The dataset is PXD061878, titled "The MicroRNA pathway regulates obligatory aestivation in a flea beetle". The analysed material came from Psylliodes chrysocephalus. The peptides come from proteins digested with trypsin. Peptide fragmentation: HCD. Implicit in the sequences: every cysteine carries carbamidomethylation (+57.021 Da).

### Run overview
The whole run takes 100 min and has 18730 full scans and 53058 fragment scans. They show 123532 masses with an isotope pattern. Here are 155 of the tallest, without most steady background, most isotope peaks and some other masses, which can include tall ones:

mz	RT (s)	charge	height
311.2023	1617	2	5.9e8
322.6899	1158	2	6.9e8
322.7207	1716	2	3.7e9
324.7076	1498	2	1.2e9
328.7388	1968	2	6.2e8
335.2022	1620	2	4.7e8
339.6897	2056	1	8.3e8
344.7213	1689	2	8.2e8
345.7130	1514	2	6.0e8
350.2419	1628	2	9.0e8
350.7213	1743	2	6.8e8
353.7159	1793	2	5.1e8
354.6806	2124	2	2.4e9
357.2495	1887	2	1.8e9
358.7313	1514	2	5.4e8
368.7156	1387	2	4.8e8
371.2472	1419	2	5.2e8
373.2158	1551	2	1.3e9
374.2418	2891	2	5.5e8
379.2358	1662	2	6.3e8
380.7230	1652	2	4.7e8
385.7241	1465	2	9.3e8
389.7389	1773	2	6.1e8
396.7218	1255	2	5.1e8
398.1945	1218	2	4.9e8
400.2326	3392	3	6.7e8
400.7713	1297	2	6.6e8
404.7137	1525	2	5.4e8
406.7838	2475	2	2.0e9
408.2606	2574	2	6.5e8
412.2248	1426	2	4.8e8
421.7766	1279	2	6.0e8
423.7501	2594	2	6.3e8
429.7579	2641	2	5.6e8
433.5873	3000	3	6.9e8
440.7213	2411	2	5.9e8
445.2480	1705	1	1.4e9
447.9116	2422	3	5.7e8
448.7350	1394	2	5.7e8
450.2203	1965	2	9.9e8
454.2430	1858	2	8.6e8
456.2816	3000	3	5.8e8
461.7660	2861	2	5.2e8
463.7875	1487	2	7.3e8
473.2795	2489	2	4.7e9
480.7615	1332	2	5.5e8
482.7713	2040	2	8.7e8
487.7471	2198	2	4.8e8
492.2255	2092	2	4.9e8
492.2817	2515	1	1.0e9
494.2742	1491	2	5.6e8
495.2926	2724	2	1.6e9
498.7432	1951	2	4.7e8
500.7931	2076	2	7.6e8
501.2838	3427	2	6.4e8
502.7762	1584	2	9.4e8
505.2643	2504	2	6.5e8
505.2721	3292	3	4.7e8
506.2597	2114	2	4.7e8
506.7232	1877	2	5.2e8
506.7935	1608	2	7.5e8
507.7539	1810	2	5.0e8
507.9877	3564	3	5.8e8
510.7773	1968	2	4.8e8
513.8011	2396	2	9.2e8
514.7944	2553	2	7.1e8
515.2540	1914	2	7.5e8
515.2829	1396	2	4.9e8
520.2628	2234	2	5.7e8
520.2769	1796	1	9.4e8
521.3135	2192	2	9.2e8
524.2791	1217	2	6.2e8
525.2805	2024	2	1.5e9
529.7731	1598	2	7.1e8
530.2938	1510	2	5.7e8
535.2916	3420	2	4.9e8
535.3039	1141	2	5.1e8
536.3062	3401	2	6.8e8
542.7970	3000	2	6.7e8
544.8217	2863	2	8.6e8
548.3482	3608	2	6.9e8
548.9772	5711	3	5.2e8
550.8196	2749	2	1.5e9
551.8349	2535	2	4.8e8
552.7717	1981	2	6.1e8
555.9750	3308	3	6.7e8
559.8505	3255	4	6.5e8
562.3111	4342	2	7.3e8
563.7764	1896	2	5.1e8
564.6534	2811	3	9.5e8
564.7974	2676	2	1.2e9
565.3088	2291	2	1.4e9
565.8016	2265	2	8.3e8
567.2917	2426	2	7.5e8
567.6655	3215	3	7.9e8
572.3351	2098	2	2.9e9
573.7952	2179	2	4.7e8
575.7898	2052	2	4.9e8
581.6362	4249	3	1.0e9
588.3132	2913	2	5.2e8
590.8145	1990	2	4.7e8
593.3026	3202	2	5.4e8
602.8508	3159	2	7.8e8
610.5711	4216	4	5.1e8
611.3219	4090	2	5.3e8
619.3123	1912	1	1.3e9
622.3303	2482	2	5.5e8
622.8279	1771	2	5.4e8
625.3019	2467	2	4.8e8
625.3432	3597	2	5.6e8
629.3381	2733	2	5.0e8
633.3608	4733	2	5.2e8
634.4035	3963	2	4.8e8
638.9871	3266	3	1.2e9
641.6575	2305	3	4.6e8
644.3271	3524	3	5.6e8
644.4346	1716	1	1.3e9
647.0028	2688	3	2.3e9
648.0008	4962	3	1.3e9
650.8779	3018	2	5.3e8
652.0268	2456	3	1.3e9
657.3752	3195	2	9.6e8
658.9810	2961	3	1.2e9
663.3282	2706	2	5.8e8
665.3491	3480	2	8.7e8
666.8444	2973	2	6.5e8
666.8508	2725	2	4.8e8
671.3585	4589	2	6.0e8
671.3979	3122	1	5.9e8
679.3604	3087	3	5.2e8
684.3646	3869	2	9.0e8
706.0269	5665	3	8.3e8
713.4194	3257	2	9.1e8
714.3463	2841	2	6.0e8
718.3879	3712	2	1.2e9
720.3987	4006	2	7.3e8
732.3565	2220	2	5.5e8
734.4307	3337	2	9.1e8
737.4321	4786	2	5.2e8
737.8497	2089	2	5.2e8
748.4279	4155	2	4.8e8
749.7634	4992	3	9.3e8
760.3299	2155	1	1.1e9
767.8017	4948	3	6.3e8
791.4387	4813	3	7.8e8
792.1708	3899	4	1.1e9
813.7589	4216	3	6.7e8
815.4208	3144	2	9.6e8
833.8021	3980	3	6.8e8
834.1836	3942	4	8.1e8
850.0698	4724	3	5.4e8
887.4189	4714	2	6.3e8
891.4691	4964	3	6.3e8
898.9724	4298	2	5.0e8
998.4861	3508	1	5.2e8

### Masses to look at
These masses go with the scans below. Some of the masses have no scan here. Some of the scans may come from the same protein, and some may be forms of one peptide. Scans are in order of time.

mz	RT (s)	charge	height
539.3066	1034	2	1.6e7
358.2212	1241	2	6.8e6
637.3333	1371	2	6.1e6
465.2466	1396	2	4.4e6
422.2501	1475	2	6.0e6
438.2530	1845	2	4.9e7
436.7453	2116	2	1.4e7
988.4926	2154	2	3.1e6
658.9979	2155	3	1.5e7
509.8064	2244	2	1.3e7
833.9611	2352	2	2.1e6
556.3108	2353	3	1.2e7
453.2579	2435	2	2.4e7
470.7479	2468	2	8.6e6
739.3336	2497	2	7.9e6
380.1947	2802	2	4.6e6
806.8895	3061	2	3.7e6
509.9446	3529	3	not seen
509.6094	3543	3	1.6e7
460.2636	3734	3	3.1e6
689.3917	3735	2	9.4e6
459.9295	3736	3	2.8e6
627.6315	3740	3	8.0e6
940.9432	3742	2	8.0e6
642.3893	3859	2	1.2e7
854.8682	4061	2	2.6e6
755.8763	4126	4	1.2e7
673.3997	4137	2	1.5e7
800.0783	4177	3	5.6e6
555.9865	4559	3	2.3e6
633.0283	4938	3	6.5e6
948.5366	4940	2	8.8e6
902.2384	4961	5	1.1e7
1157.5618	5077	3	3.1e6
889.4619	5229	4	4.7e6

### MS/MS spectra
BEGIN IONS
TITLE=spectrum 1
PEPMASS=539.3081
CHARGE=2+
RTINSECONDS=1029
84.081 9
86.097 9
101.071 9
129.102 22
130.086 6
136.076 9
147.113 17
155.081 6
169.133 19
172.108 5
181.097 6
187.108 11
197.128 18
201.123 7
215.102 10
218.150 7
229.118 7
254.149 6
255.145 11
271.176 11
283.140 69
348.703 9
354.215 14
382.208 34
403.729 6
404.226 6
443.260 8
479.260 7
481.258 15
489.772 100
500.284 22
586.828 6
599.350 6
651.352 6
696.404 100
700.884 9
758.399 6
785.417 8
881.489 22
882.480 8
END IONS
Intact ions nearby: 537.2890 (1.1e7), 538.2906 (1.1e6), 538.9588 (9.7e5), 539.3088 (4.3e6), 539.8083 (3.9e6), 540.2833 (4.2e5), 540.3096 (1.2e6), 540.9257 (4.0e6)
Matches:
* VPGQPVGPGAAK 99%
Ions assigned:
147.11 → y1
218.15 → y2
443.26 → y5
500.28 → y6
599.35 → y7
696.40 → y8
348.70 → y8++
881.49 → y10
489.77 → y11++
197.13 → b2
254.15 → b3
382.21 → b4
479.26 → b5
129.10 → y1-H2O
130.09 → y1-NH3
201.12 → y2-NH3
271.18 → y3-H2O
481.26 → y11-NH3++
169.13 → a2
354.22 → a4
155.08 → int(PG)
283.14 → int(PGQ)
84.08 → K-NH3 immonium
101.07 → Q immonium

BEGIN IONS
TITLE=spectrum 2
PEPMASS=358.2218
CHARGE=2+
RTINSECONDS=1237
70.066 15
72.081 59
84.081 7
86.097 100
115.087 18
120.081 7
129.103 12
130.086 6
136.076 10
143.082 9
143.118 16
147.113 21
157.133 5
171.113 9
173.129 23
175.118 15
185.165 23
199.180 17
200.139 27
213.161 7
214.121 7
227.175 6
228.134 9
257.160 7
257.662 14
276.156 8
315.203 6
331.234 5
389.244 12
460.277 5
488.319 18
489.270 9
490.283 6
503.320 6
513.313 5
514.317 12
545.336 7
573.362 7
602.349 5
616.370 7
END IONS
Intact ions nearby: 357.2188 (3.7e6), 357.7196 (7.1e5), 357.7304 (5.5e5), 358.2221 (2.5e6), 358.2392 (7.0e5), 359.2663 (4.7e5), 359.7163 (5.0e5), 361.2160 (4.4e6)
Matches:
* AALEALK 65%
* AVGVEIK 10%
More than one peptide fits the precursor and some of the fragments.
Ions assigned for the first candidate:
147.11 → y1
331.23 → y3
460.28 → y4
573.36 → y5
143.08 → b2
129.10 → y1-H2O
130.09 → y1-NH3
115.09 → a2
84.08 → K-NH3 immonium
86.10 → L/I immonium

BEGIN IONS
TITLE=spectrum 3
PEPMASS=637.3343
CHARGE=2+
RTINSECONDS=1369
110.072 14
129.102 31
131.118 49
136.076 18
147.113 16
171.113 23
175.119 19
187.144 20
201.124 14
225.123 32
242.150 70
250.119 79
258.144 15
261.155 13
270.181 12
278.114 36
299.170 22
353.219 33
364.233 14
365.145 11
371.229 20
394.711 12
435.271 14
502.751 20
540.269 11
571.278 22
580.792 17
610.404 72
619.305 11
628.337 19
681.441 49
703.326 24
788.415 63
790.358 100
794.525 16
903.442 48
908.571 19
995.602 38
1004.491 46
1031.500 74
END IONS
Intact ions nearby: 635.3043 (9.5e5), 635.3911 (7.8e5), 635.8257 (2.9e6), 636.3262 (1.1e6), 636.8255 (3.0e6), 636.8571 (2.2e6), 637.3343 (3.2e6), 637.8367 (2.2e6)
Matches:
* LQGADPTSLENK isolated at M+1 90%
Ions assigned:
147.11 → y1
261.16 → y2
788.42 → y7
394.71 → y7++
903.44 → y8
1031.50 → y10
242.15 → b2
299.17 → b3
129.10 → y1-H2O
571.28 → y11-H2O++
225.12 → b2-NH3

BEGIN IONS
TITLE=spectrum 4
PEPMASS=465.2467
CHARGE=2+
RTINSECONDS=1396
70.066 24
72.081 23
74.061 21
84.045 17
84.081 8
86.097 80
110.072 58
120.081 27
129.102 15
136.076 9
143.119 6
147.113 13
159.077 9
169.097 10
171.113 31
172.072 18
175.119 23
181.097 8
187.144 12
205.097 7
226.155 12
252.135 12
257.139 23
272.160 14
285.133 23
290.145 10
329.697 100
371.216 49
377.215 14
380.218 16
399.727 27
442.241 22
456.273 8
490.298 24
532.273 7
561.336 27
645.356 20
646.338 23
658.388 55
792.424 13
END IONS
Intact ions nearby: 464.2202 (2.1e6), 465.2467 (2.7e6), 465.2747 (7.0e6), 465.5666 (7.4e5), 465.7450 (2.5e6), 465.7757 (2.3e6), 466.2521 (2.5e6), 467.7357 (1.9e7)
Matches:
* HFLIEDR 99%
Ions assigned:
175.12 → y1
290.15 → y2
532.27 → y4
645.36 → y5
792.42 → y6
285.13 → b2
257.14 → a2
84.05 → E-H2O immonium
86.10 → L/I immonium
110.07 → H immonium
120.08 → F immonium

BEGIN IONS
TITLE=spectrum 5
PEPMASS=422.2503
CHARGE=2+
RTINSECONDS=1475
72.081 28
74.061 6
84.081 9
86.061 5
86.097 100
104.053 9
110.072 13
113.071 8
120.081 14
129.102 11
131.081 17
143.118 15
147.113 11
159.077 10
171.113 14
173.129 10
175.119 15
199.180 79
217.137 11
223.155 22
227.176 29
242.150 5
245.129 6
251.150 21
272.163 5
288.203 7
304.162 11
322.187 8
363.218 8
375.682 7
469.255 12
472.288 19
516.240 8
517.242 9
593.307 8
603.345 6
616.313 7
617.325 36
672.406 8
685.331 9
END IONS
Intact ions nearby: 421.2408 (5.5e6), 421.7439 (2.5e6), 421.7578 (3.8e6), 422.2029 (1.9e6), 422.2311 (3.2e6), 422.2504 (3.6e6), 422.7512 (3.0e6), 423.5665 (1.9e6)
Matches:
* LIAEEIR 55%
* LLDIVDR 20%
More than one peptide fits the precursor and some of the fragments.
Ions assigned for the first candidate:
175.12 → y1
288.20 → y2
617.33 → y5
227.18 → b2
199.18 → a2
86.10 → L/I immonium

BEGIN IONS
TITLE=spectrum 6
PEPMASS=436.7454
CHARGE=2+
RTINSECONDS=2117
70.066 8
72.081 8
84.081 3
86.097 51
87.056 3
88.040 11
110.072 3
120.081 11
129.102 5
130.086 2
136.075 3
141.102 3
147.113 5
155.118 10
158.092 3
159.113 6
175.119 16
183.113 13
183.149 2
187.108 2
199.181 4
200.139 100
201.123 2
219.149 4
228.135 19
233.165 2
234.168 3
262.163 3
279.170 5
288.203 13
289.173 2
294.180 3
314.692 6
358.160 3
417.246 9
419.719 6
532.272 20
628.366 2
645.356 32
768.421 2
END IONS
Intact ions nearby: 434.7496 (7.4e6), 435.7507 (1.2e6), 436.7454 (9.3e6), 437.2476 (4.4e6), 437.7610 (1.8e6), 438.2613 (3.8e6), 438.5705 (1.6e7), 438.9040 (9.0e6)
Matches:
* NIIDEIR 99%
Ions assigned:
175.12 → y1
288.20 → y2
417.25 → y3
532.27 → y4
645.36 → y5
228.14 → b2
158.09 → y1-NH3
87.06 → a1
200.14 → a2
358.16 → int(IDE)
86.10 → L/I immonium
88.04 → D immonium

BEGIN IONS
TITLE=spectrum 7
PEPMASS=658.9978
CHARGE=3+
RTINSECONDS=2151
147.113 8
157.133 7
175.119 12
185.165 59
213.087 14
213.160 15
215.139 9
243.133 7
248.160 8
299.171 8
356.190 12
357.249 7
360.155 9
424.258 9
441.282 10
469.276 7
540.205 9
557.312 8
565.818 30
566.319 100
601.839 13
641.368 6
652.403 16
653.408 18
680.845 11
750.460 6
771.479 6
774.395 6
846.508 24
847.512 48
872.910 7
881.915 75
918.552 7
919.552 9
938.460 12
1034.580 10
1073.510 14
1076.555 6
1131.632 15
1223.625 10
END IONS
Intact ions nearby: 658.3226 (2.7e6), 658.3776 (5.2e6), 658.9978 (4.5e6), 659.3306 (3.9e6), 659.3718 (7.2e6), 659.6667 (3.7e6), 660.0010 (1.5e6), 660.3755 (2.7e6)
Matches:
* VISDEAHFQTELTNAATK 90%
Ions assigned:
147.11 → y1
248.16 → y2
1076.56 → y10
1223.63 → y11
680.85 → y12++
881.92 → y16++
938.46 → y17++
213.16 → b2
872.91 → y16-H2O++
185.17 → a2

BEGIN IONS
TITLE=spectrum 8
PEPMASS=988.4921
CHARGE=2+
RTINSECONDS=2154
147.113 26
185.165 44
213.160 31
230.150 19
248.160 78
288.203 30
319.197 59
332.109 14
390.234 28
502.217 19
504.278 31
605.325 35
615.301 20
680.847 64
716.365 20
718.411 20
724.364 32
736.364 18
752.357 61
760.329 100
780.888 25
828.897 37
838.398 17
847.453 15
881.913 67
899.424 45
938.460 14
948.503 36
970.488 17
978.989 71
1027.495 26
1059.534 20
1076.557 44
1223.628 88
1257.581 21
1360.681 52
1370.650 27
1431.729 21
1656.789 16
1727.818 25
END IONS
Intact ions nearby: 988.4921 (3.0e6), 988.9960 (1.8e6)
Matches:
* VISDEAHFQTELTNAATK isolated at M+1 99%
Ions assigned:
147.11 → y1
248.16 → y2
319.20 → y3
390.23 → y4
504.28 → y5
605.33 → y6
718.41 → y7
847.45 → y8
948.50 → y9
1076.56 → y10
1223.63 → y11
1360.68 → y12
680.85 → y12++
1431.73 → y13
716.37 → y13++
780.89 → y14++
838.40 → y15++
881.91 → y16++
938.46 → y17++
213.16 → b2
615.30 → b6
752.36 → b7
899.42 → b8
1027.50 → b9
1257.58 → b11
1370.65 → b12
736.36 → b13++
1656.79 → b15
828.90 → b15++
1727.82 → b16
230.15 → y2-H2O
1059.53 → y10-NH3
185.17 → a2
724.36 → a7
978.99 → parent-H2O++
332.11 → int(SDE)

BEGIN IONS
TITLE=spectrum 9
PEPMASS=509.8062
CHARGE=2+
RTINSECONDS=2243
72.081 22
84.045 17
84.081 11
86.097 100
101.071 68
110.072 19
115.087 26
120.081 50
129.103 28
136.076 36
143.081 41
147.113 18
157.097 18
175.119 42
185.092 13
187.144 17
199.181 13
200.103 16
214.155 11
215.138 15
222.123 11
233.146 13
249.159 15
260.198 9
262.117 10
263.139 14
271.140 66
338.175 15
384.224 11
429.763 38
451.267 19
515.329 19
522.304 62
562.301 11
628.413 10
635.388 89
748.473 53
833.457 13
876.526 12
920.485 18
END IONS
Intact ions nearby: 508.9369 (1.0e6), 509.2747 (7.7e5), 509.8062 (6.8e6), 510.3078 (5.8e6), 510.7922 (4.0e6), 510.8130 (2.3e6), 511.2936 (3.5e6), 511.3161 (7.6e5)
Matches:
* AAQILAIYR 99%
Ions assigned:
175.12 → y1
451.27 → y3
522.30 → y4
635.39 → y5
748.47 → y6
876.53 → y7
143.08 → b2
271.14 → b3
384.22 → b4
115.09 → a2
200.10 → int(AQ)
84.05 → Q-NH3 immonium
86.10 → L/I immonium
101.07 → Q immonium
136.08 → Y immonium

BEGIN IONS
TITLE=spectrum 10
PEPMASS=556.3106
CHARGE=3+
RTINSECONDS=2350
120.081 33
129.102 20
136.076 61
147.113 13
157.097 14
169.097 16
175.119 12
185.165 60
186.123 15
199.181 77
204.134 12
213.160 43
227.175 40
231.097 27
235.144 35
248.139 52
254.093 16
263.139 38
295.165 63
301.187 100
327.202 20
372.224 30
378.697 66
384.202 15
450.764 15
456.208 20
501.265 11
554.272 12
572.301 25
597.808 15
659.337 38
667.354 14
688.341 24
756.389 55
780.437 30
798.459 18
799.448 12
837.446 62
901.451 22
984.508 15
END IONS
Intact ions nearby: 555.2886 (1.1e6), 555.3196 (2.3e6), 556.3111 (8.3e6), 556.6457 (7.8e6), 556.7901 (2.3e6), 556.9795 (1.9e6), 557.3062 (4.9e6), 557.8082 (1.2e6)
Matches:
* LLVFHSTLPSAEAPGK 99%
Ions assigned:
147.11 → y1
204.13 → y2
301.19 → y3
372.22 → y4
501.27 → y5
572.30 → y6
659.34 → y7
756.39 → y8
378.70 → y8++
597.81 → y12++
227.18 → b2
129.10 → y1-H2O
186.12 → y2-H2O
780.44 → b7-H2O
199.18 → a2
169.10 → int(AP)
185.17 → int(LV-CO)
213.16 → int(LV)
384.20 → int(VFH)
456.21 → int(PSAEA)
120.08 → F immonium

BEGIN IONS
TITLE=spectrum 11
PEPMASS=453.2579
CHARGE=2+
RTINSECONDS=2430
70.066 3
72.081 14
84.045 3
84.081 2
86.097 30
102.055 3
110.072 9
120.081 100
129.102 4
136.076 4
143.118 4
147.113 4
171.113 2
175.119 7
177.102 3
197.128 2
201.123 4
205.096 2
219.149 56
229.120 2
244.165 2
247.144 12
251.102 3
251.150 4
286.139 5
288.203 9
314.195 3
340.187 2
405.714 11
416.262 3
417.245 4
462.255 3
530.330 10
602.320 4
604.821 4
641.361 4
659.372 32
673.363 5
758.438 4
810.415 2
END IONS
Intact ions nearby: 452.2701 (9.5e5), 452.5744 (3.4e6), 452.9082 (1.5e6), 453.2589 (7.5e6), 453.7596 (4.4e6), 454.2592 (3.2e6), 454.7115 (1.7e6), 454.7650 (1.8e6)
Matches:
* FVELELR 98%
Ions assigned:
175.12 → y1
288.20 → y2
417.25 → y3
530.33 → y4
659.37 → y5
758.44 → y6
247.14 → b2
641.36 → y5-H2O
219.15 → a2
201.12 → int(VE-CO)
229.12 → int(VE)
72.08 → V immonium
84.05 → E-H2O immonium
86.10 → L/I immonium
102.06 → E immonium
120.08 → F immonium

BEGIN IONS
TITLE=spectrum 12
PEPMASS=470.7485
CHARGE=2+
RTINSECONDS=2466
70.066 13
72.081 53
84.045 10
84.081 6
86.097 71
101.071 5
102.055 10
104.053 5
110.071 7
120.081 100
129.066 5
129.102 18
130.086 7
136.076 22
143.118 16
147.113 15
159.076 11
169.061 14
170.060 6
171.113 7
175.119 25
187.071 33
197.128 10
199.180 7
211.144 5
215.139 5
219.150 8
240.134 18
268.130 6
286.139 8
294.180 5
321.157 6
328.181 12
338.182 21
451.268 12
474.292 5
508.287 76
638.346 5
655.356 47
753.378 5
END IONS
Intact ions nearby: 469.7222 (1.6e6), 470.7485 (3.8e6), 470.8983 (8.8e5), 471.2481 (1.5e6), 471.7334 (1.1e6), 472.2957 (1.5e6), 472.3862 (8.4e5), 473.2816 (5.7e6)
Matches:
* EGVFGLYR 99%
Ions assigned:
175.12 → y1
338.18 → y2
451.27 → y3
508.29 → y4
655.36 → y5
328.18 → y5++
187.07 → b2
286.14 → b3
321.16 → y2-NH3
169.06 → b2-H2O
268.13 → b3-H2O
102.06 → a1
159.08 → a2
143.12 → int(GL-CO)
171.11 → int(GL)
72.08 → V immonium
84.05 → E-H2O immonium
86.10 → L/I immonium
120.08 → F immonium
136.08 → Y immonium

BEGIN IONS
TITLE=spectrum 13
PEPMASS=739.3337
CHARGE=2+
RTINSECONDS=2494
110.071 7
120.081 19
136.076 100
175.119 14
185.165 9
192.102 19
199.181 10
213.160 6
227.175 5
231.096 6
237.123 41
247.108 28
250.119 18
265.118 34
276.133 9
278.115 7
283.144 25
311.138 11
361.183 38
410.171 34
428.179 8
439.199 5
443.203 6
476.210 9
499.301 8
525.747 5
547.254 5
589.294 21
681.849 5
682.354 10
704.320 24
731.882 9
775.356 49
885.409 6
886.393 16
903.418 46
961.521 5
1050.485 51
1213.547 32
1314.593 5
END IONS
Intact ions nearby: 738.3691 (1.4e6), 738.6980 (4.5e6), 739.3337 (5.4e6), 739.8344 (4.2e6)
Matches:
* YTYFQADLDGER 99%
Ions assigned:
175.12 → y1
361.18 → y3
476.21 → y4
589.29 → y5
704.32 → y6
775.36 → y7
903.42 → y8
1050.49 → y9
525.75 → y9++
1213.55 → y10
1314.59 → y11
265.12 → b2
428.18 → b3
885.41 → y8-H2O
886.39 → y8-NH3
443.20 → y8-H2O++
247.11 → b2-H2O
410.17 → b3-H2O
237.12 → a2
276.13 → int(FQ)
283.14 → int(YF-CO)
311.14 → int(YF)
439.20 → int(YFQ)
120.08 → F immonium
136.08 → Y immonium

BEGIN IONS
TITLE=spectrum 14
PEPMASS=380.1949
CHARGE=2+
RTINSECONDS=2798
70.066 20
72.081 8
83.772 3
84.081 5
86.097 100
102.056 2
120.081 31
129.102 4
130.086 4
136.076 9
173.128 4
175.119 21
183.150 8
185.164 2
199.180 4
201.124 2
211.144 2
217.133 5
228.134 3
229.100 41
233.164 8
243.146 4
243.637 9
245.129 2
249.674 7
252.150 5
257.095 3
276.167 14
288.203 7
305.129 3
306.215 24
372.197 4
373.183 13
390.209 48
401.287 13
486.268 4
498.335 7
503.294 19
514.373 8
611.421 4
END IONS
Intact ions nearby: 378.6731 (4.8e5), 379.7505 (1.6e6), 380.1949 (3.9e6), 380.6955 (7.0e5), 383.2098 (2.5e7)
Matches: none found

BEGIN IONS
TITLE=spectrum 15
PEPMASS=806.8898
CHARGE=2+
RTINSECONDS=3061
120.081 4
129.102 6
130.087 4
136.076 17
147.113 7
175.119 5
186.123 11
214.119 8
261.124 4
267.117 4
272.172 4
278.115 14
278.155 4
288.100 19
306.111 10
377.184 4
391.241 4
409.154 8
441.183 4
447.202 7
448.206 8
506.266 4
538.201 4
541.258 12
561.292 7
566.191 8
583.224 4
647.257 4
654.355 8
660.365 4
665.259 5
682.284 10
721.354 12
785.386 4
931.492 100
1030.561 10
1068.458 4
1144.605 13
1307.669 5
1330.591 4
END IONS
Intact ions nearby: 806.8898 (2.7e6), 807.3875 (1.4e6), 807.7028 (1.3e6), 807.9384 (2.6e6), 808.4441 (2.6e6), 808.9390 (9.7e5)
Matches:
* SSMYNVPISQDIMK 99%
Ions assigned:
147.11 → y1
278.16 → y2
391.24 → y3
506.27 → y4
721.35 → y6
931.49 → y8
1030.56 → y9
1144.61 → y10
1307.67 → y11
306.11 → b3
583.22 → b5
682.28 → b6
129.10 → y1-H2O
130.09 → y1-NH3
261.12 → y2-NH3
288.10 → b3-H2O
566.19 → b5-NH3
665.26 → b6-NH3
278.12 → a3
186.12 → int(NV-CO)
214.12 → int(NV)
377.18 → int(YNV)
409.15 → int(MYN)
136.08 → Y immonium

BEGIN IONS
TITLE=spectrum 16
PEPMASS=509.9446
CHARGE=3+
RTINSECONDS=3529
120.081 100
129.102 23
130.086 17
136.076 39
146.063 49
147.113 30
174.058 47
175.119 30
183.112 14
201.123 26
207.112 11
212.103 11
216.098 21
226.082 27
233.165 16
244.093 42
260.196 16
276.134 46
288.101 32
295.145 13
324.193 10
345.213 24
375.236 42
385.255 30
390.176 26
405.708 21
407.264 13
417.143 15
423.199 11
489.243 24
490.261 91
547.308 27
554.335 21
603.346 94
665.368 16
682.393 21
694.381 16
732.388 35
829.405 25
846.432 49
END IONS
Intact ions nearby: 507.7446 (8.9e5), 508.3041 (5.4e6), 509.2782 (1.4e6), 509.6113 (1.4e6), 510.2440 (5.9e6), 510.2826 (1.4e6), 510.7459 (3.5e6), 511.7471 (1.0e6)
Matches:
* FQNVQNIQFFIK isolated at M+2 98%
Ions assigned:
147.11 → y1
260.20 → y2
407.26 → y3
554.34 → y4
682.39 → y5
276.13 → b2
390.18 → b3
489.24 → b4
129.10 → y1-H2O
130.09 → y1-NH3
665.37 → y5-NH3
423.20 → int(QFF)
120.08 → F immonium

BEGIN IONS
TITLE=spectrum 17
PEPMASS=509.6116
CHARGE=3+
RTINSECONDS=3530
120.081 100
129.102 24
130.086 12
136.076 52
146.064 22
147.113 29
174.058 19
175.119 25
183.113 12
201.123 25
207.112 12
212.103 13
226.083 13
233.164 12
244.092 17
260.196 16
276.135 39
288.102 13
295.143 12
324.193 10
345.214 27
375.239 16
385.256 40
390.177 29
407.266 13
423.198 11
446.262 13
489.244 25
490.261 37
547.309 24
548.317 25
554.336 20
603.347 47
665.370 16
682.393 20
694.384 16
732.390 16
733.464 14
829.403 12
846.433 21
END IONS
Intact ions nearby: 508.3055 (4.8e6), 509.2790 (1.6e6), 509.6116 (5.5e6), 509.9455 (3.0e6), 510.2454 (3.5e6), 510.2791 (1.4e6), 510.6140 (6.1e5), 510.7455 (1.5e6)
Matches:
* FQNVQNIQFFIK isolated at M+1 99%
Ions assigned:
147.11 → y1
260.20 → y2
407.27 → y3
554.34 → y4
682.39 → y5
276.14 → b2
390.18 → b3
489.24 → b4
129.10 → y1-H2O
130.09 → y1-NH3
665.37 → y5-NH3
120.08 → F immonium

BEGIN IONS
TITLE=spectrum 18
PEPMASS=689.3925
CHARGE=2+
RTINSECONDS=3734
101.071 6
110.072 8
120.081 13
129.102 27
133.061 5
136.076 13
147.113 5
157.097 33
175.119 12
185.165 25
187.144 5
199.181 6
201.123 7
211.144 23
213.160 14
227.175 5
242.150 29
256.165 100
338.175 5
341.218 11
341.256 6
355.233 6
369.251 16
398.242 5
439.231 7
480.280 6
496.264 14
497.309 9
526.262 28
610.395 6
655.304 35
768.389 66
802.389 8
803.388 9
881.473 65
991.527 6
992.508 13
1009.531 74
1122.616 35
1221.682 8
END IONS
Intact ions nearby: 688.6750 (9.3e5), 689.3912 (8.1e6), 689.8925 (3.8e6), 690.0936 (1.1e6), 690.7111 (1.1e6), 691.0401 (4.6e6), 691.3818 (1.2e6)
Matches:
* GVVIQILESTYR 99%
Ions assigned:
175.12 → y1
439.23 → y3
526.26 → y4
655.30 → y5
768.39 → y6
881.47 → y7
1009.53 → y8
1122.62 → y9
1221.68 → y10
157.10 → b2
256.17 → b3
369.25 → b4
497.31 → b5
610.40 → b6
991.53 → y8-H2O
992.51 → y8-NH3
496.26 → y8-H2O++
480.28 → b5-NH3
129.10 → a2
341.26 → a4
185.17 → int(VI-CO)
199.18 → int(IL-CO)
213.16 → int(VI)
227.18 → int(IL)
242.15 → int(IQ)
341.22 → int(VIQ)
355.23 → int(IQI)
101.07 → Q immonium
136.08 → Y immonium

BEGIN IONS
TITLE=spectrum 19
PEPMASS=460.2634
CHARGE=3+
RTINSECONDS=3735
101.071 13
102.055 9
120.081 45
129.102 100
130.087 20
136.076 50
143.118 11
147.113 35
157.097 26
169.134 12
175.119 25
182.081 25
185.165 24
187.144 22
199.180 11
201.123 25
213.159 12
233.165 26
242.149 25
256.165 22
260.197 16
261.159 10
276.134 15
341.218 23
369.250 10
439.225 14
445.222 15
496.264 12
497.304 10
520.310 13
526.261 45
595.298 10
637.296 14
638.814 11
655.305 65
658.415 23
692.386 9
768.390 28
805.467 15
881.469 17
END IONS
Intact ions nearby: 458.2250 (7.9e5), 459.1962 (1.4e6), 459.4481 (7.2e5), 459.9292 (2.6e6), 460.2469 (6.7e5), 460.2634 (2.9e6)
Matches:
* GVVIQILESTYR isolated at M+1 99%
Ions assigned:
175.12 → y1
439.23 → y3
526.26 → y4
655.31 → y5
768.39 → y6
881.47 → y7
157.10 → b2
256.17 → b3
369.25 → b4
497.30 → b5
637.30 → y5-H2O
496.26 → y8-H2O++
129.10 → a2
185.17 → int(VI-CO)
213.16 → int(VI)
242.15 → int(IQ)
341.22 → int(VIQ)
101.07 → Q immonium
102.06 → E immonium
136.08 → Y immonium

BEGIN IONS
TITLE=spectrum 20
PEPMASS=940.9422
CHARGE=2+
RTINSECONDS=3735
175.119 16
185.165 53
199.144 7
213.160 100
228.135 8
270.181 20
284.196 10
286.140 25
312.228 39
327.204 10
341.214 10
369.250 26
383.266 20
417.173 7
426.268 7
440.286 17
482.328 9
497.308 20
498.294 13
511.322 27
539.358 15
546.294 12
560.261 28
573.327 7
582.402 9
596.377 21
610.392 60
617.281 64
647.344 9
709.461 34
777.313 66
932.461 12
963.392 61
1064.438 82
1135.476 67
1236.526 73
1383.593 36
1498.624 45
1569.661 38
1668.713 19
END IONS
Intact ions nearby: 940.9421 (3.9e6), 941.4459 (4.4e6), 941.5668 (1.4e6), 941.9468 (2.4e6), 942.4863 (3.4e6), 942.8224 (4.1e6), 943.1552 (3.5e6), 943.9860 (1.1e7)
Matches:
* LVVADFTATWCGPCQR 99%
Ions assigned:
175.12 → y1
560.26 → y4
617.28 → y5
777.31 → y6
963.39 → y7
1064.44 → y8
1135.48 → y9
1236.53 → y10
1383.59 → y11
1498.62 → y12
1569.66 → y13
1668.71 → y14
213.16 → b2
312.23 → b3
383.27 → b4
498.29 → b5
185.17 → a2
199.14 → int(VV)
270.18 → int(VVA)
286.14 → int(VAD)

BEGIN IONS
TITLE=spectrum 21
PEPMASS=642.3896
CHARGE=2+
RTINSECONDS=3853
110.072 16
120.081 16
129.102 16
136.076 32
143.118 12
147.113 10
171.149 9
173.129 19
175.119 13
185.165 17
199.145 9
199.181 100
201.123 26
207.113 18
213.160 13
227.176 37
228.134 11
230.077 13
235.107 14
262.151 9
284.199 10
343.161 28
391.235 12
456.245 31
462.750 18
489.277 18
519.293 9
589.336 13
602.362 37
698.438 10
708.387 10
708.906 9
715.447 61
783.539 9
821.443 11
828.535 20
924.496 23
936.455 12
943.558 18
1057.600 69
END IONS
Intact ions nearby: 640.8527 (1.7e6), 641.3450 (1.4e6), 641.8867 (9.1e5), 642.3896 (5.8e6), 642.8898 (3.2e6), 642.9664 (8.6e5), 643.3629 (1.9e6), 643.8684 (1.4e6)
Matches:
* LINDIILNISR 99%
Ions assigned:
175.12 → y1
262.15 → y2
489.28 → y4
602.36 → y5
715.45 → y6
828.54 → y7
943.56 → y8
1057.60 → y9
227.18 → b2
456.25 → b4
199.18 → a2
173.13 → int(IS-CO)
201.12 → int(IS)
228.13 → int(IN)
230.08 → int(ND)
343.16 → int(IND)

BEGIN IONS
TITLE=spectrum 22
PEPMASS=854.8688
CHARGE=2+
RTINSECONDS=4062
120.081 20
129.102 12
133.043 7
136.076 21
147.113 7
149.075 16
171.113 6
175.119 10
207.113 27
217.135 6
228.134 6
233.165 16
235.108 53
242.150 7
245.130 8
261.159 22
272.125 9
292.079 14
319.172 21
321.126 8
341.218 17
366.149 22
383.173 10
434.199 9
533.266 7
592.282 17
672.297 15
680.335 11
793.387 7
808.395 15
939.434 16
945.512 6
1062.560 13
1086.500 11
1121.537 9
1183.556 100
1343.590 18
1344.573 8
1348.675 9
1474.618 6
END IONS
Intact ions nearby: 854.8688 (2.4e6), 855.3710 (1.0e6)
Matches:
* AYMCPFMQFVDSGR 99%
Ions assigned:
175.12 → y1
319.17 → y3
434.20 → y4
533.27 → y5
680.34 → y6
808.40 → y7
939.43 → y8
1086.50 → y9
1183.56 → y10
592.28 → y10++
1343.59 → y11
672.30 → y11++
1474.62 → y12
235.11 → b2
366.15 → b3
207.11 → a2
217.14 → int(PF-CO)
245.13 → int(PF)
292.08 → int(MC)
120.08 → F immonium
133.04 → C(cam) immonium
136.08 → Y immonium

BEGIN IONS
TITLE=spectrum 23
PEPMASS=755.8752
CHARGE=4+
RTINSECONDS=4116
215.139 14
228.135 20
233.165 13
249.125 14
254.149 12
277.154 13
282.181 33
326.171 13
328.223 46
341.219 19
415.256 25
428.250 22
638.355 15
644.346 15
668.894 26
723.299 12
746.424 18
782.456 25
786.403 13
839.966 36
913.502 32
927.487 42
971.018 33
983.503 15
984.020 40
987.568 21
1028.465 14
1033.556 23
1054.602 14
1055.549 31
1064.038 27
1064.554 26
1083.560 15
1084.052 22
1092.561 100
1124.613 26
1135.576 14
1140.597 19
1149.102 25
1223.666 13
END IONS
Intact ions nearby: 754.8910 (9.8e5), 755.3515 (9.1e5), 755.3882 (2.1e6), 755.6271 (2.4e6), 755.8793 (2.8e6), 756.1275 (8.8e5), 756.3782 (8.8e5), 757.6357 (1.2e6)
Matches: unidentified

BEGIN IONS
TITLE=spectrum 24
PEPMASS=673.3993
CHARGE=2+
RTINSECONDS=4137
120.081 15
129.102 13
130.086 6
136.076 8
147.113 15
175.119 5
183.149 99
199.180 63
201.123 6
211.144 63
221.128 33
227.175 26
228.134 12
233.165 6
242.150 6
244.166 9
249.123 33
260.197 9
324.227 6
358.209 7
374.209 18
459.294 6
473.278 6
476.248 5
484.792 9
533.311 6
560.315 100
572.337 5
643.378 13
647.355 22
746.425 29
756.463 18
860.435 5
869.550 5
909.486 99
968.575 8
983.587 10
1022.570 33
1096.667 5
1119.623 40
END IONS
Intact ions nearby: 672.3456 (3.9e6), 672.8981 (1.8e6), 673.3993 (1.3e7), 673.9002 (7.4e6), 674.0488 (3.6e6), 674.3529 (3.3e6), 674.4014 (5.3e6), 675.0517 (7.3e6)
Matches:
* LLPLYVNCLLK 99%
Ions assigned:
147.11 → y1
260.20 → y2
533.31 → y4
647.36 → y5
746.43 → y6
909.49 → y7
1022.57 → y8
1119.62 → y9
560.32 → y9++
227.18 → b2
324.23 → b3
129.10 → y1-H2O
130.09 → y1-NH3
199.18 → a2
183.15 → int(LP-CO)
211.14 → int(LP)
374.21 → int(PLY)
473.28 → int(PLYV)
136.08 → Y immonium

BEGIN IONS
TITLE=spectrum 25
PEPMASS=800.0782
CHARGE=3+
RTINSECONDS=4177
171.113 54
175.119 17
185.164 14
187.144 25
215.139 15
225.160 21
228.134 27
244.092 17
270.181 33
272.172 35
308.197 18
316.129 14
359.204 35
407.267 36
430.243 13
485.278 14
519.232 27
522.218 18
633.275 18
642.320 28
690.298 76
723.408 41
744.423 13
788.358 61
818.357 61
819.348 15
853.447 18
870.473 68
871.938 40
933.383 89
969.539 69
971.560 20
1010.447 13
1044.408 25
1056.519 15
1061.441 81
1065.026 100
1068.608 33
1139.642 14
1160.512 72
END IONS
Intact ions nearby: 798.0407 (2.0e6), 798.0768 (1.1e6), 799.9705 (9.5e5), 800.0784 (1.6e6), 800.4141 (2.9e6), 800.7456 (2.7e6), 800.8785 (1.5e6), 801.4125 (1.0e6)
Matches:
* GLVPPLVTTNFVVQDQGNCSPR 99%
Ions assigned:
175.12 → y1
272.17 → y2
359.20 → y3
519.23 → y4
633.28 → y5
690.30 → y6
818.36 → y7
933.38 → y8
1061.44 → y9
1160.51 → y10
1065.03 → y19++
171.11 → b2
270.18 → b3
1139.64 → b11
1044.41 → y9-NH3
522.22 → y9-H2O++
1056.52 → y19-NH3++
228.13 → int(VQ)
244.09 → int(QD)
308.20 → int(PPL)
407.27 → int(LVPP)

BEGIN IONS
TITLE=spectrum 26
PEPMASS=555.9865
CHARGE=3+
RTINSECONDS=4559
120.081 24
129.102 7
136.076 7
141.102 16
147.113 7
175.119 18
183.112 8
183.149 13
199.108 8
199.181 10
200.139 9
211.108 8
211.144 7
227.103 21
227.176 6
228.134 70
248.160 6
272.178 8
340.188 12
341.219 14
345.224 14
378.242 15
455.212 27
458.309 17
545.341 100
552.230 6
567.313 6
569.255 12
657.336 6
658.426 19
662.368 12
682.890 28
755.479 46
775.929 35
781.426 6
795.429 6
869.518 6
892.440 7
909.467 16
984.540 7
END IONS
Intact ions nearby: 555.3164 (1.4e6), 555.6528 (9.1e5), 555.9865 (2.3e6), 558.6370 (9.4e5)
Matches:
* INLPELDNPLSLAVR isolated at M+2 99%
Ions assigned:
175.12 → y1
345.22 → y3
458.31 → y4
545.34 → y5
658.43 → y6
755.48 → y7
378.24 → y7++
869.52 → y8
984.54 → y9
662.37 → y12++
775.93 → y14++
228.13 → b2
341.22 → b3
567.31 → b5
795.43 → b7
909.47 → b8
211.11 → b2-NH3
892.44 → b8-NH3
200.14 → a2
183.15 → int(LP-CO)
199.11 → int(PE-CO)
211.14 → int(LP)
227.10 → int(PE)
340.19 → int(LPE)
455.21 → int(PELD)
569.26 → int(PELDN)

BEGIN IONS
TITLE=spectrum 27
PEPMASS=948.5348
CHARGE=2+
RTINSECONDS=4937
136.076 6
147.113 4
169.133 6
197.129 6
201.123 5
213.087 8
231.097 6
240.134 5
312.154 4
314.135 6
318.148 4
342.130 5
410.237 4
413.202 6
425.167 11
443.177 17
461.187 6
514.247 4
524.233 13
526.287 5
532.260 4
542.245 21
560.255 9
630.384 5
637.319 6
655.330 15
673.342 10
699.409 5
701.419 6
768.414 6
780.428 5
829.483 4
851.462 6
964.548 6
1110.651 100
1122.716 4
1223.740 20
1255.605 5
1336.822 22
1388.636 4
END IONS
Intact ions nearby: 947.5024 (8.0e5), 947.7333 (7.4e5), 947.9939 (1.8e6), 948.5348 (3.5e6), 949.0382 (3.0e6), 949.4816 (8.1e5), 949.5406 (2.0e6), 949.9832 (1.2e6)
Matches:
* ETETVLLPAIQAGLEALK 99%
Ions assigned:
147.11 → y1
630.38 → y6
701.42 → y7
829.48 → y8
1110.65 → y11
1223.74 → y12
1336.82 → y13
231.10 → b2
461.19 → b4
560.26 → b5
673.34 → b6
213.09 → b2-H2O
342.13 → b3-H2O
443.18 → b4-H2O
542.25 → b5-H2O
655.33 → b6-H2O
768.41 → b7-H2O
532.26 → a5
201.12 → int(TV)
410.24 → int(PAIQ)

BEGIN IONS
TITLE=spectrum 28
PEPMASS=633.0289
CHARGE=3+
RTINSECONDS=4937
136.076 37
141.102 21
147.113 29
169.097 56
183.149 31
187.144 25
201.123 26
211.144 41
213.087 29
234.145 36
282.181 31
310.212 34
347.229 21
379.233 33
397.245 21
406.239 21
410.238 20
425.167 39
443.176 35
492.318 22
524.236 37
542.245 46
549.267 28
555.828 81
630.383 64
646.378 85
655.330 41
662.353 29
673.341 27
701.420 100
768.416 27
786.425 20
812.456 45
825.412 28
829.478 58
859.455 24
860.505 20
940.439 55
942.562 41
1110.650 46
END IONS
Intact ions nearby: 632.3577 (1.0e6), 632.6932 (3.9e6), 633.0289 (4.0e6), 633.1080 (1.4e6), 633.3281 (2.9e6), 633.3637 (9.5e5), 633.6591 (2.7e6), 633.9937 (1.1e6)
Matches:
* ETETVLLPAIQAGLEALK isolated at M+1 90%
Ions assigned:
147.11 → y1
630.38 → y6
701.42 → y7
829.48 → y8
942.56 → y9
1110.65 → y11
555.83 → y11++
673.34 → b6
786.43 → b7
812.46 → y8-NH3
406.24 → y8-H2O++
213.09 → b2-H2O
443.18 → b4-H2O
542.25 → b5-H2O
655.33 → b6-H2O
768.42 → b7-H2O
141.10 → int(PA-CO)
169.10 → int(PA)
183.15 → int(LP-CO)
201.12 → int(TV)
211.14 → int(LP)
282.18 → int(LPA)
410.24 → int(PAIQ)

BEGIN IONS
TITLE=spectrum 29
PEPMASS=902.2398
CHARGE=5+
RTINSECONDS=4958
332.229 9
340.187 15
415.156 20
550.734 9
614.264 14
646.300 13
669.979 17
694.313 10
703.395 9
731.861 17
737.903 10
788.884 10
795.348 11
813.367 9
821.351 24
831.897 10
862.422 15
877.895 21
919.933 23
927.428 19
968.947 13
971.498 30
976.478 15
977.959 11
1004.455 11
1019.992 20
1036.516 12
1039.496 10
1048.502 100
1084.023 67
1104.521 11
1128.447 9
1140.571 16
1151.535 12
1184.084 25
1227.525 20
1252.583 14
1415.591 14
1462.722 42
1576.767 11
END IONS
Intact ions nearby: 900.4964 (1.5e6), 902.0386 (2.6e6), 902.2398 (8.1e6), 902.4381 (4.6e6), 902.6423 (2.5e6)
Matches: unassigned

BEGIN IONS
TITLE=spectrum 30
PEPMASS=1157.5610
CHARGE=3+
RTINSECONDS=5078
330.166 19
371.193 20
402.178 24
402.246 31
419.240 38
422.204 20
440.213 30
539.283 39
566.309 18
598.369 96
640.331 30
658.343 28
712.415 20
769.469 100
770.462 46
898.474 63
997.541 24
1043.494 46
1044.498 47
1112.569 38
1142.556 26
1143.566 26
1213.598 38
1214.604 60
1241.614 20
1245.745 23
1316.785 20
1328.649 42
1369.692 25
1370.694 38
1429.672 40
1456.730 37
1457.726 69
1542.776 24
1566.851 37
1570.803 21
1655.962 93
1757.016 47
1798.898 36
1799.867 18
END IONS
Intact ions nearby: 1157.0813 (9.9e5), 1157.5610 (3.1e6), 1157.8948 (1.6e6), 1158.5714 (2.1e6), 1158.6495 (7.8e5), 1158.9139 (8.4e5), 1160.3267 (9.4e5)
Matches:
* TLDFDLADSYTSIQDLQLTSEDVEGNPVNLR isolated at M+2 85%
Ions assigned:
402.25 → y3
598.37 → y5
712.42 → y6
898.47 → y8
997.54 → y9
1112.57 → y10
1241.61 → y11
1328.65 → y12
1542.78 → y14
330.17 → b3

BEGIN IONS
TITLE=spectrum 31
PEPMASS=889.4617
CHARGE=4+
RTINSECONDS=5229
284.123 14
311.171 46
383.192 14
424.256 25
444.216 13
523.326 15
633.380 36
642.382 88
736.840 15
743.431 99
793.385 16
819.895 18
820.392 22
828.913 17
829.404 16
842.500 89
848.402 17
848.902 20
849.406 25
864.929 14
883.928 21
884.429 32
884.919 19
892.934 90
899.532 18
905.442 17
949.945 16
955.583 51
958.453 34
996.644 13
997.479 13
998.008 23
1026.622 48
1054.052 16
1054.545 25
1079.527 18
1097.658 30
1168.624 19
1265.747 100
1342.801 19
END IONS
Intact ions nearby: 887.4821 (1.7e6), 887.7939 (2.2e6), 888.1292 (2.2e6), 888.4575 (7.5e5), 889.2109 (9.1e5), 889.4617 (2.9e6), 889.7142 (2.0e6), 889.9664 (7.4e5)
Matches:
* FADENGYNHPLTLLAAGMIAGMPAAALVTPADVIK isolated at M+2 90%
Ions assigned:
642.38 → y6
743.43 → y7
842.50 → y8
955.58 → y9
1026.62 → y10
1097.66 → y11
1265.75 → y13
633.38 → y13++
736.84 → b13++
793.39 → b14++
828.91 → b15++
892.93 → b17++
958.45 → b18++
819.90 → b15-H2O++
820.39 → b15-NH3++
883.93 → b17-H2O++
884.43 → b17-NH3++
949.95 → b18-NH3++
284.12 → int(PAD)
311.17 → int(PAAA)
383.19 → int(PADV)
424.26 → int(PAAAL)
523.33 → int(PAAALV)

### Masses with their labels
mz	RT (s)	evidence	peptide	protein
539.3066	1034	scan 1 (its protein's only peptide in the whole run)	VPGQPVGPGAAK	NADH dehydrogenase [ubiquinone] flavoprotein 3, mitochondrial (A0A9P0D7W5) (rests on one peptide)
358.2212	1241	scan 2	AALEALK (uncertain)	-
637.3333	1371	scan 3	LQGADPTSLENK isolated at M+1	Thioredoxin-like protein 1 (A0A9P0D274)
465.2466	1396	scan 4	HFLIEDR	Protein transport protein Sec24C (A0A9P0GGX3)
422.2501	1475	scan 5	LIAEEIR (uncertain)	Ubiquitin-like domain-containing protein (A0A9P0GJY9), if the peptide is right
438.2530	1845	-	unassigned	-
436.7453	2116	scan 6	NIIDEIR	Protein transport protein Sec24C (A0A9P0GGX3)
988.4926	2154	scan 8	VISDEAHFQTELTNAATK isolated at M+1	Thioredoxin-like protein 1 (A0A9P0D274)
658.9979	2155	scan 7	VISDEAHFQTELTNAATK	Thioredoxin-like protein 1 (A0A9P0D274)
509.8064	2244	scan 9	AAQILAIYR	Protein transport protein Sec24C (A0A9P0GGX3)
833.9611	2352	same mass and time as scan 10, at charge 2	LLVFHSTLPSAEAPGK	Protein transport protein Sec24C (A0A9P0GGX3)
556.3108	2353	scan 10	LLVFHSTLPSAEAPGK	Protein transport protein Sec24C (A0A9P0GGX3)
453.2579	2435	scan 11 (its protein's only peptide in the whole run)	FVELELR	Small ribosomal subunit protein uS10m (A0A9P0G6R6) (rests on one peptide)
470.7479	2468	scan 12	EGVFGLYR	Calcium-binding mitochondrial carrier protein Aralar1 (A0A9P0GAA9)
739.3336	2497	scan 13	YTYFQADLDGER	Protein transport protein Sec24C (A0A9P0GGX3)
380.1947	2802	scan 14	unassigned	-
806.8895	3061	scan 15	SSMYNVPISQDIMK	Protein transport protein Sec24C (A0A9P0GGX3)
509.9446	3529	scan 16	FQNVQNIQFFIK isolated at M+2	Thioredoxin-like protein 1 (A0A9P0D274)
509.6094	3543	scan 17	FQNVQNIQFFIK isolated at M+1	Thioredoxin-like protein 1 (A0A9P0D274)
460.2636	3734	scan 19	GVVIQILESTYR isolated at M+1	Calcium-binding mitochondrial carrier protein Aralar1 (A0A9P0GAA9)
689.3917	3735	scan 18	GVVIQILESTYR	Calcium-binding mitochondrial carrier protein Aralar1 (A0A9P0GAA9)
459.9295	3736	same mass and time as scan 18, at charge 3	GVVIQILESTYR	Calcium-binding mitochondrial carrier protein Aralar1 (A0A9P0GAA9)
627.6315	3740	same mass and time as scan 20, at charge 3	LVVADFTATWCGPCQR	Thioredoxin-like protein 1 (A0A9P0D274)
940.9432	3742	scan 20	LVVADFTATWCGPCQR	Thioredoxin-like protein 1 (A0A9P0D274)
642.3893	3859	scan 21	LINDIILNISR	Protein transport protein Sec24C (A0A9P0GGX3)
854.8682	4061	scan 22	AYMCPFMQFVDSGR	Protein transport protein Sec24C (A0A9P0GGX3)
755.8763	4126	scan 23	unassigned	-
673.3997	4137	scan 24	LLPLYVNCLLK	Protein transport protein Sec24C (A0A9P0GGX3)
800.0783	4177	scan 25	GLVPPLVTTNFVVQDQGNCSPR	Protein transport protein Sec24C (A0A9P0GGX3)
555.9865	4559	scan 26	INLPELDNPLSLAVR isolated at M+2	Protein transport protein Sec24C (A0A9P0GGX3)
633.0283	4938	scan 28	ETETVLLPAIQAGLEALK isolated at M+1	Protein transport protein Sec24C (A0A9P0GGX3)
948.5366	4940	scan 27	ETETVLLPAIQAGLEALK	Protein transport protein Sec24C (A0A9P0GGX3)
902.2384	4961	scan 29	unassigned	-
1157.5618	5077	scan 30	TLDFDLADSYTSIQDLQLTSEDVEGNPVNLR isolated at M+2	Thioredoxin-like protein 1 (A0A9P0D274)
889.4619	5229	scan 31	FADENGYNHPLTLLAAGMIAGMPAAALVTPADVIK isolated at M+2	Calcium-binding mitochondrial carrier protein Aralar1 (A0A9P0GAA9)

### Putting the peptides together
- Scans 3, 7, 8, 16, 17, 20 and 30: 5 peptides of Thioredoxin-like protein 1 (PSYICH_LOCUS8621, A0A9P0D274). These scans cover residues 6-39, 91-102, 200-230 and 234-245 of its 285 residues.
- Scans 4, 6, 9, 10, 13, 15, 21, 22, 24, 25, 26, 27 and 28: 12 peptides of Protein transport protein Sec24C (PSYICH_LOCUS13853, A0A9P0GGX3). These scans cover residues 614-635, 639-652, 693-706, 877-894, 902-917, 986-1008, 1138-1146, 1166-1176, 1284-1305 and 1329-1335 of its 1359 residues.
- Scans 12, 18, 19 and 31: 3 peptides of Calcium-binding mitochondrial carrier protein Aralar1 (PSYICH_LOCUS9443, A0A9P0GAA9). These scans cover residues 172-183, 236-243 and 362-396 of its 520 residues.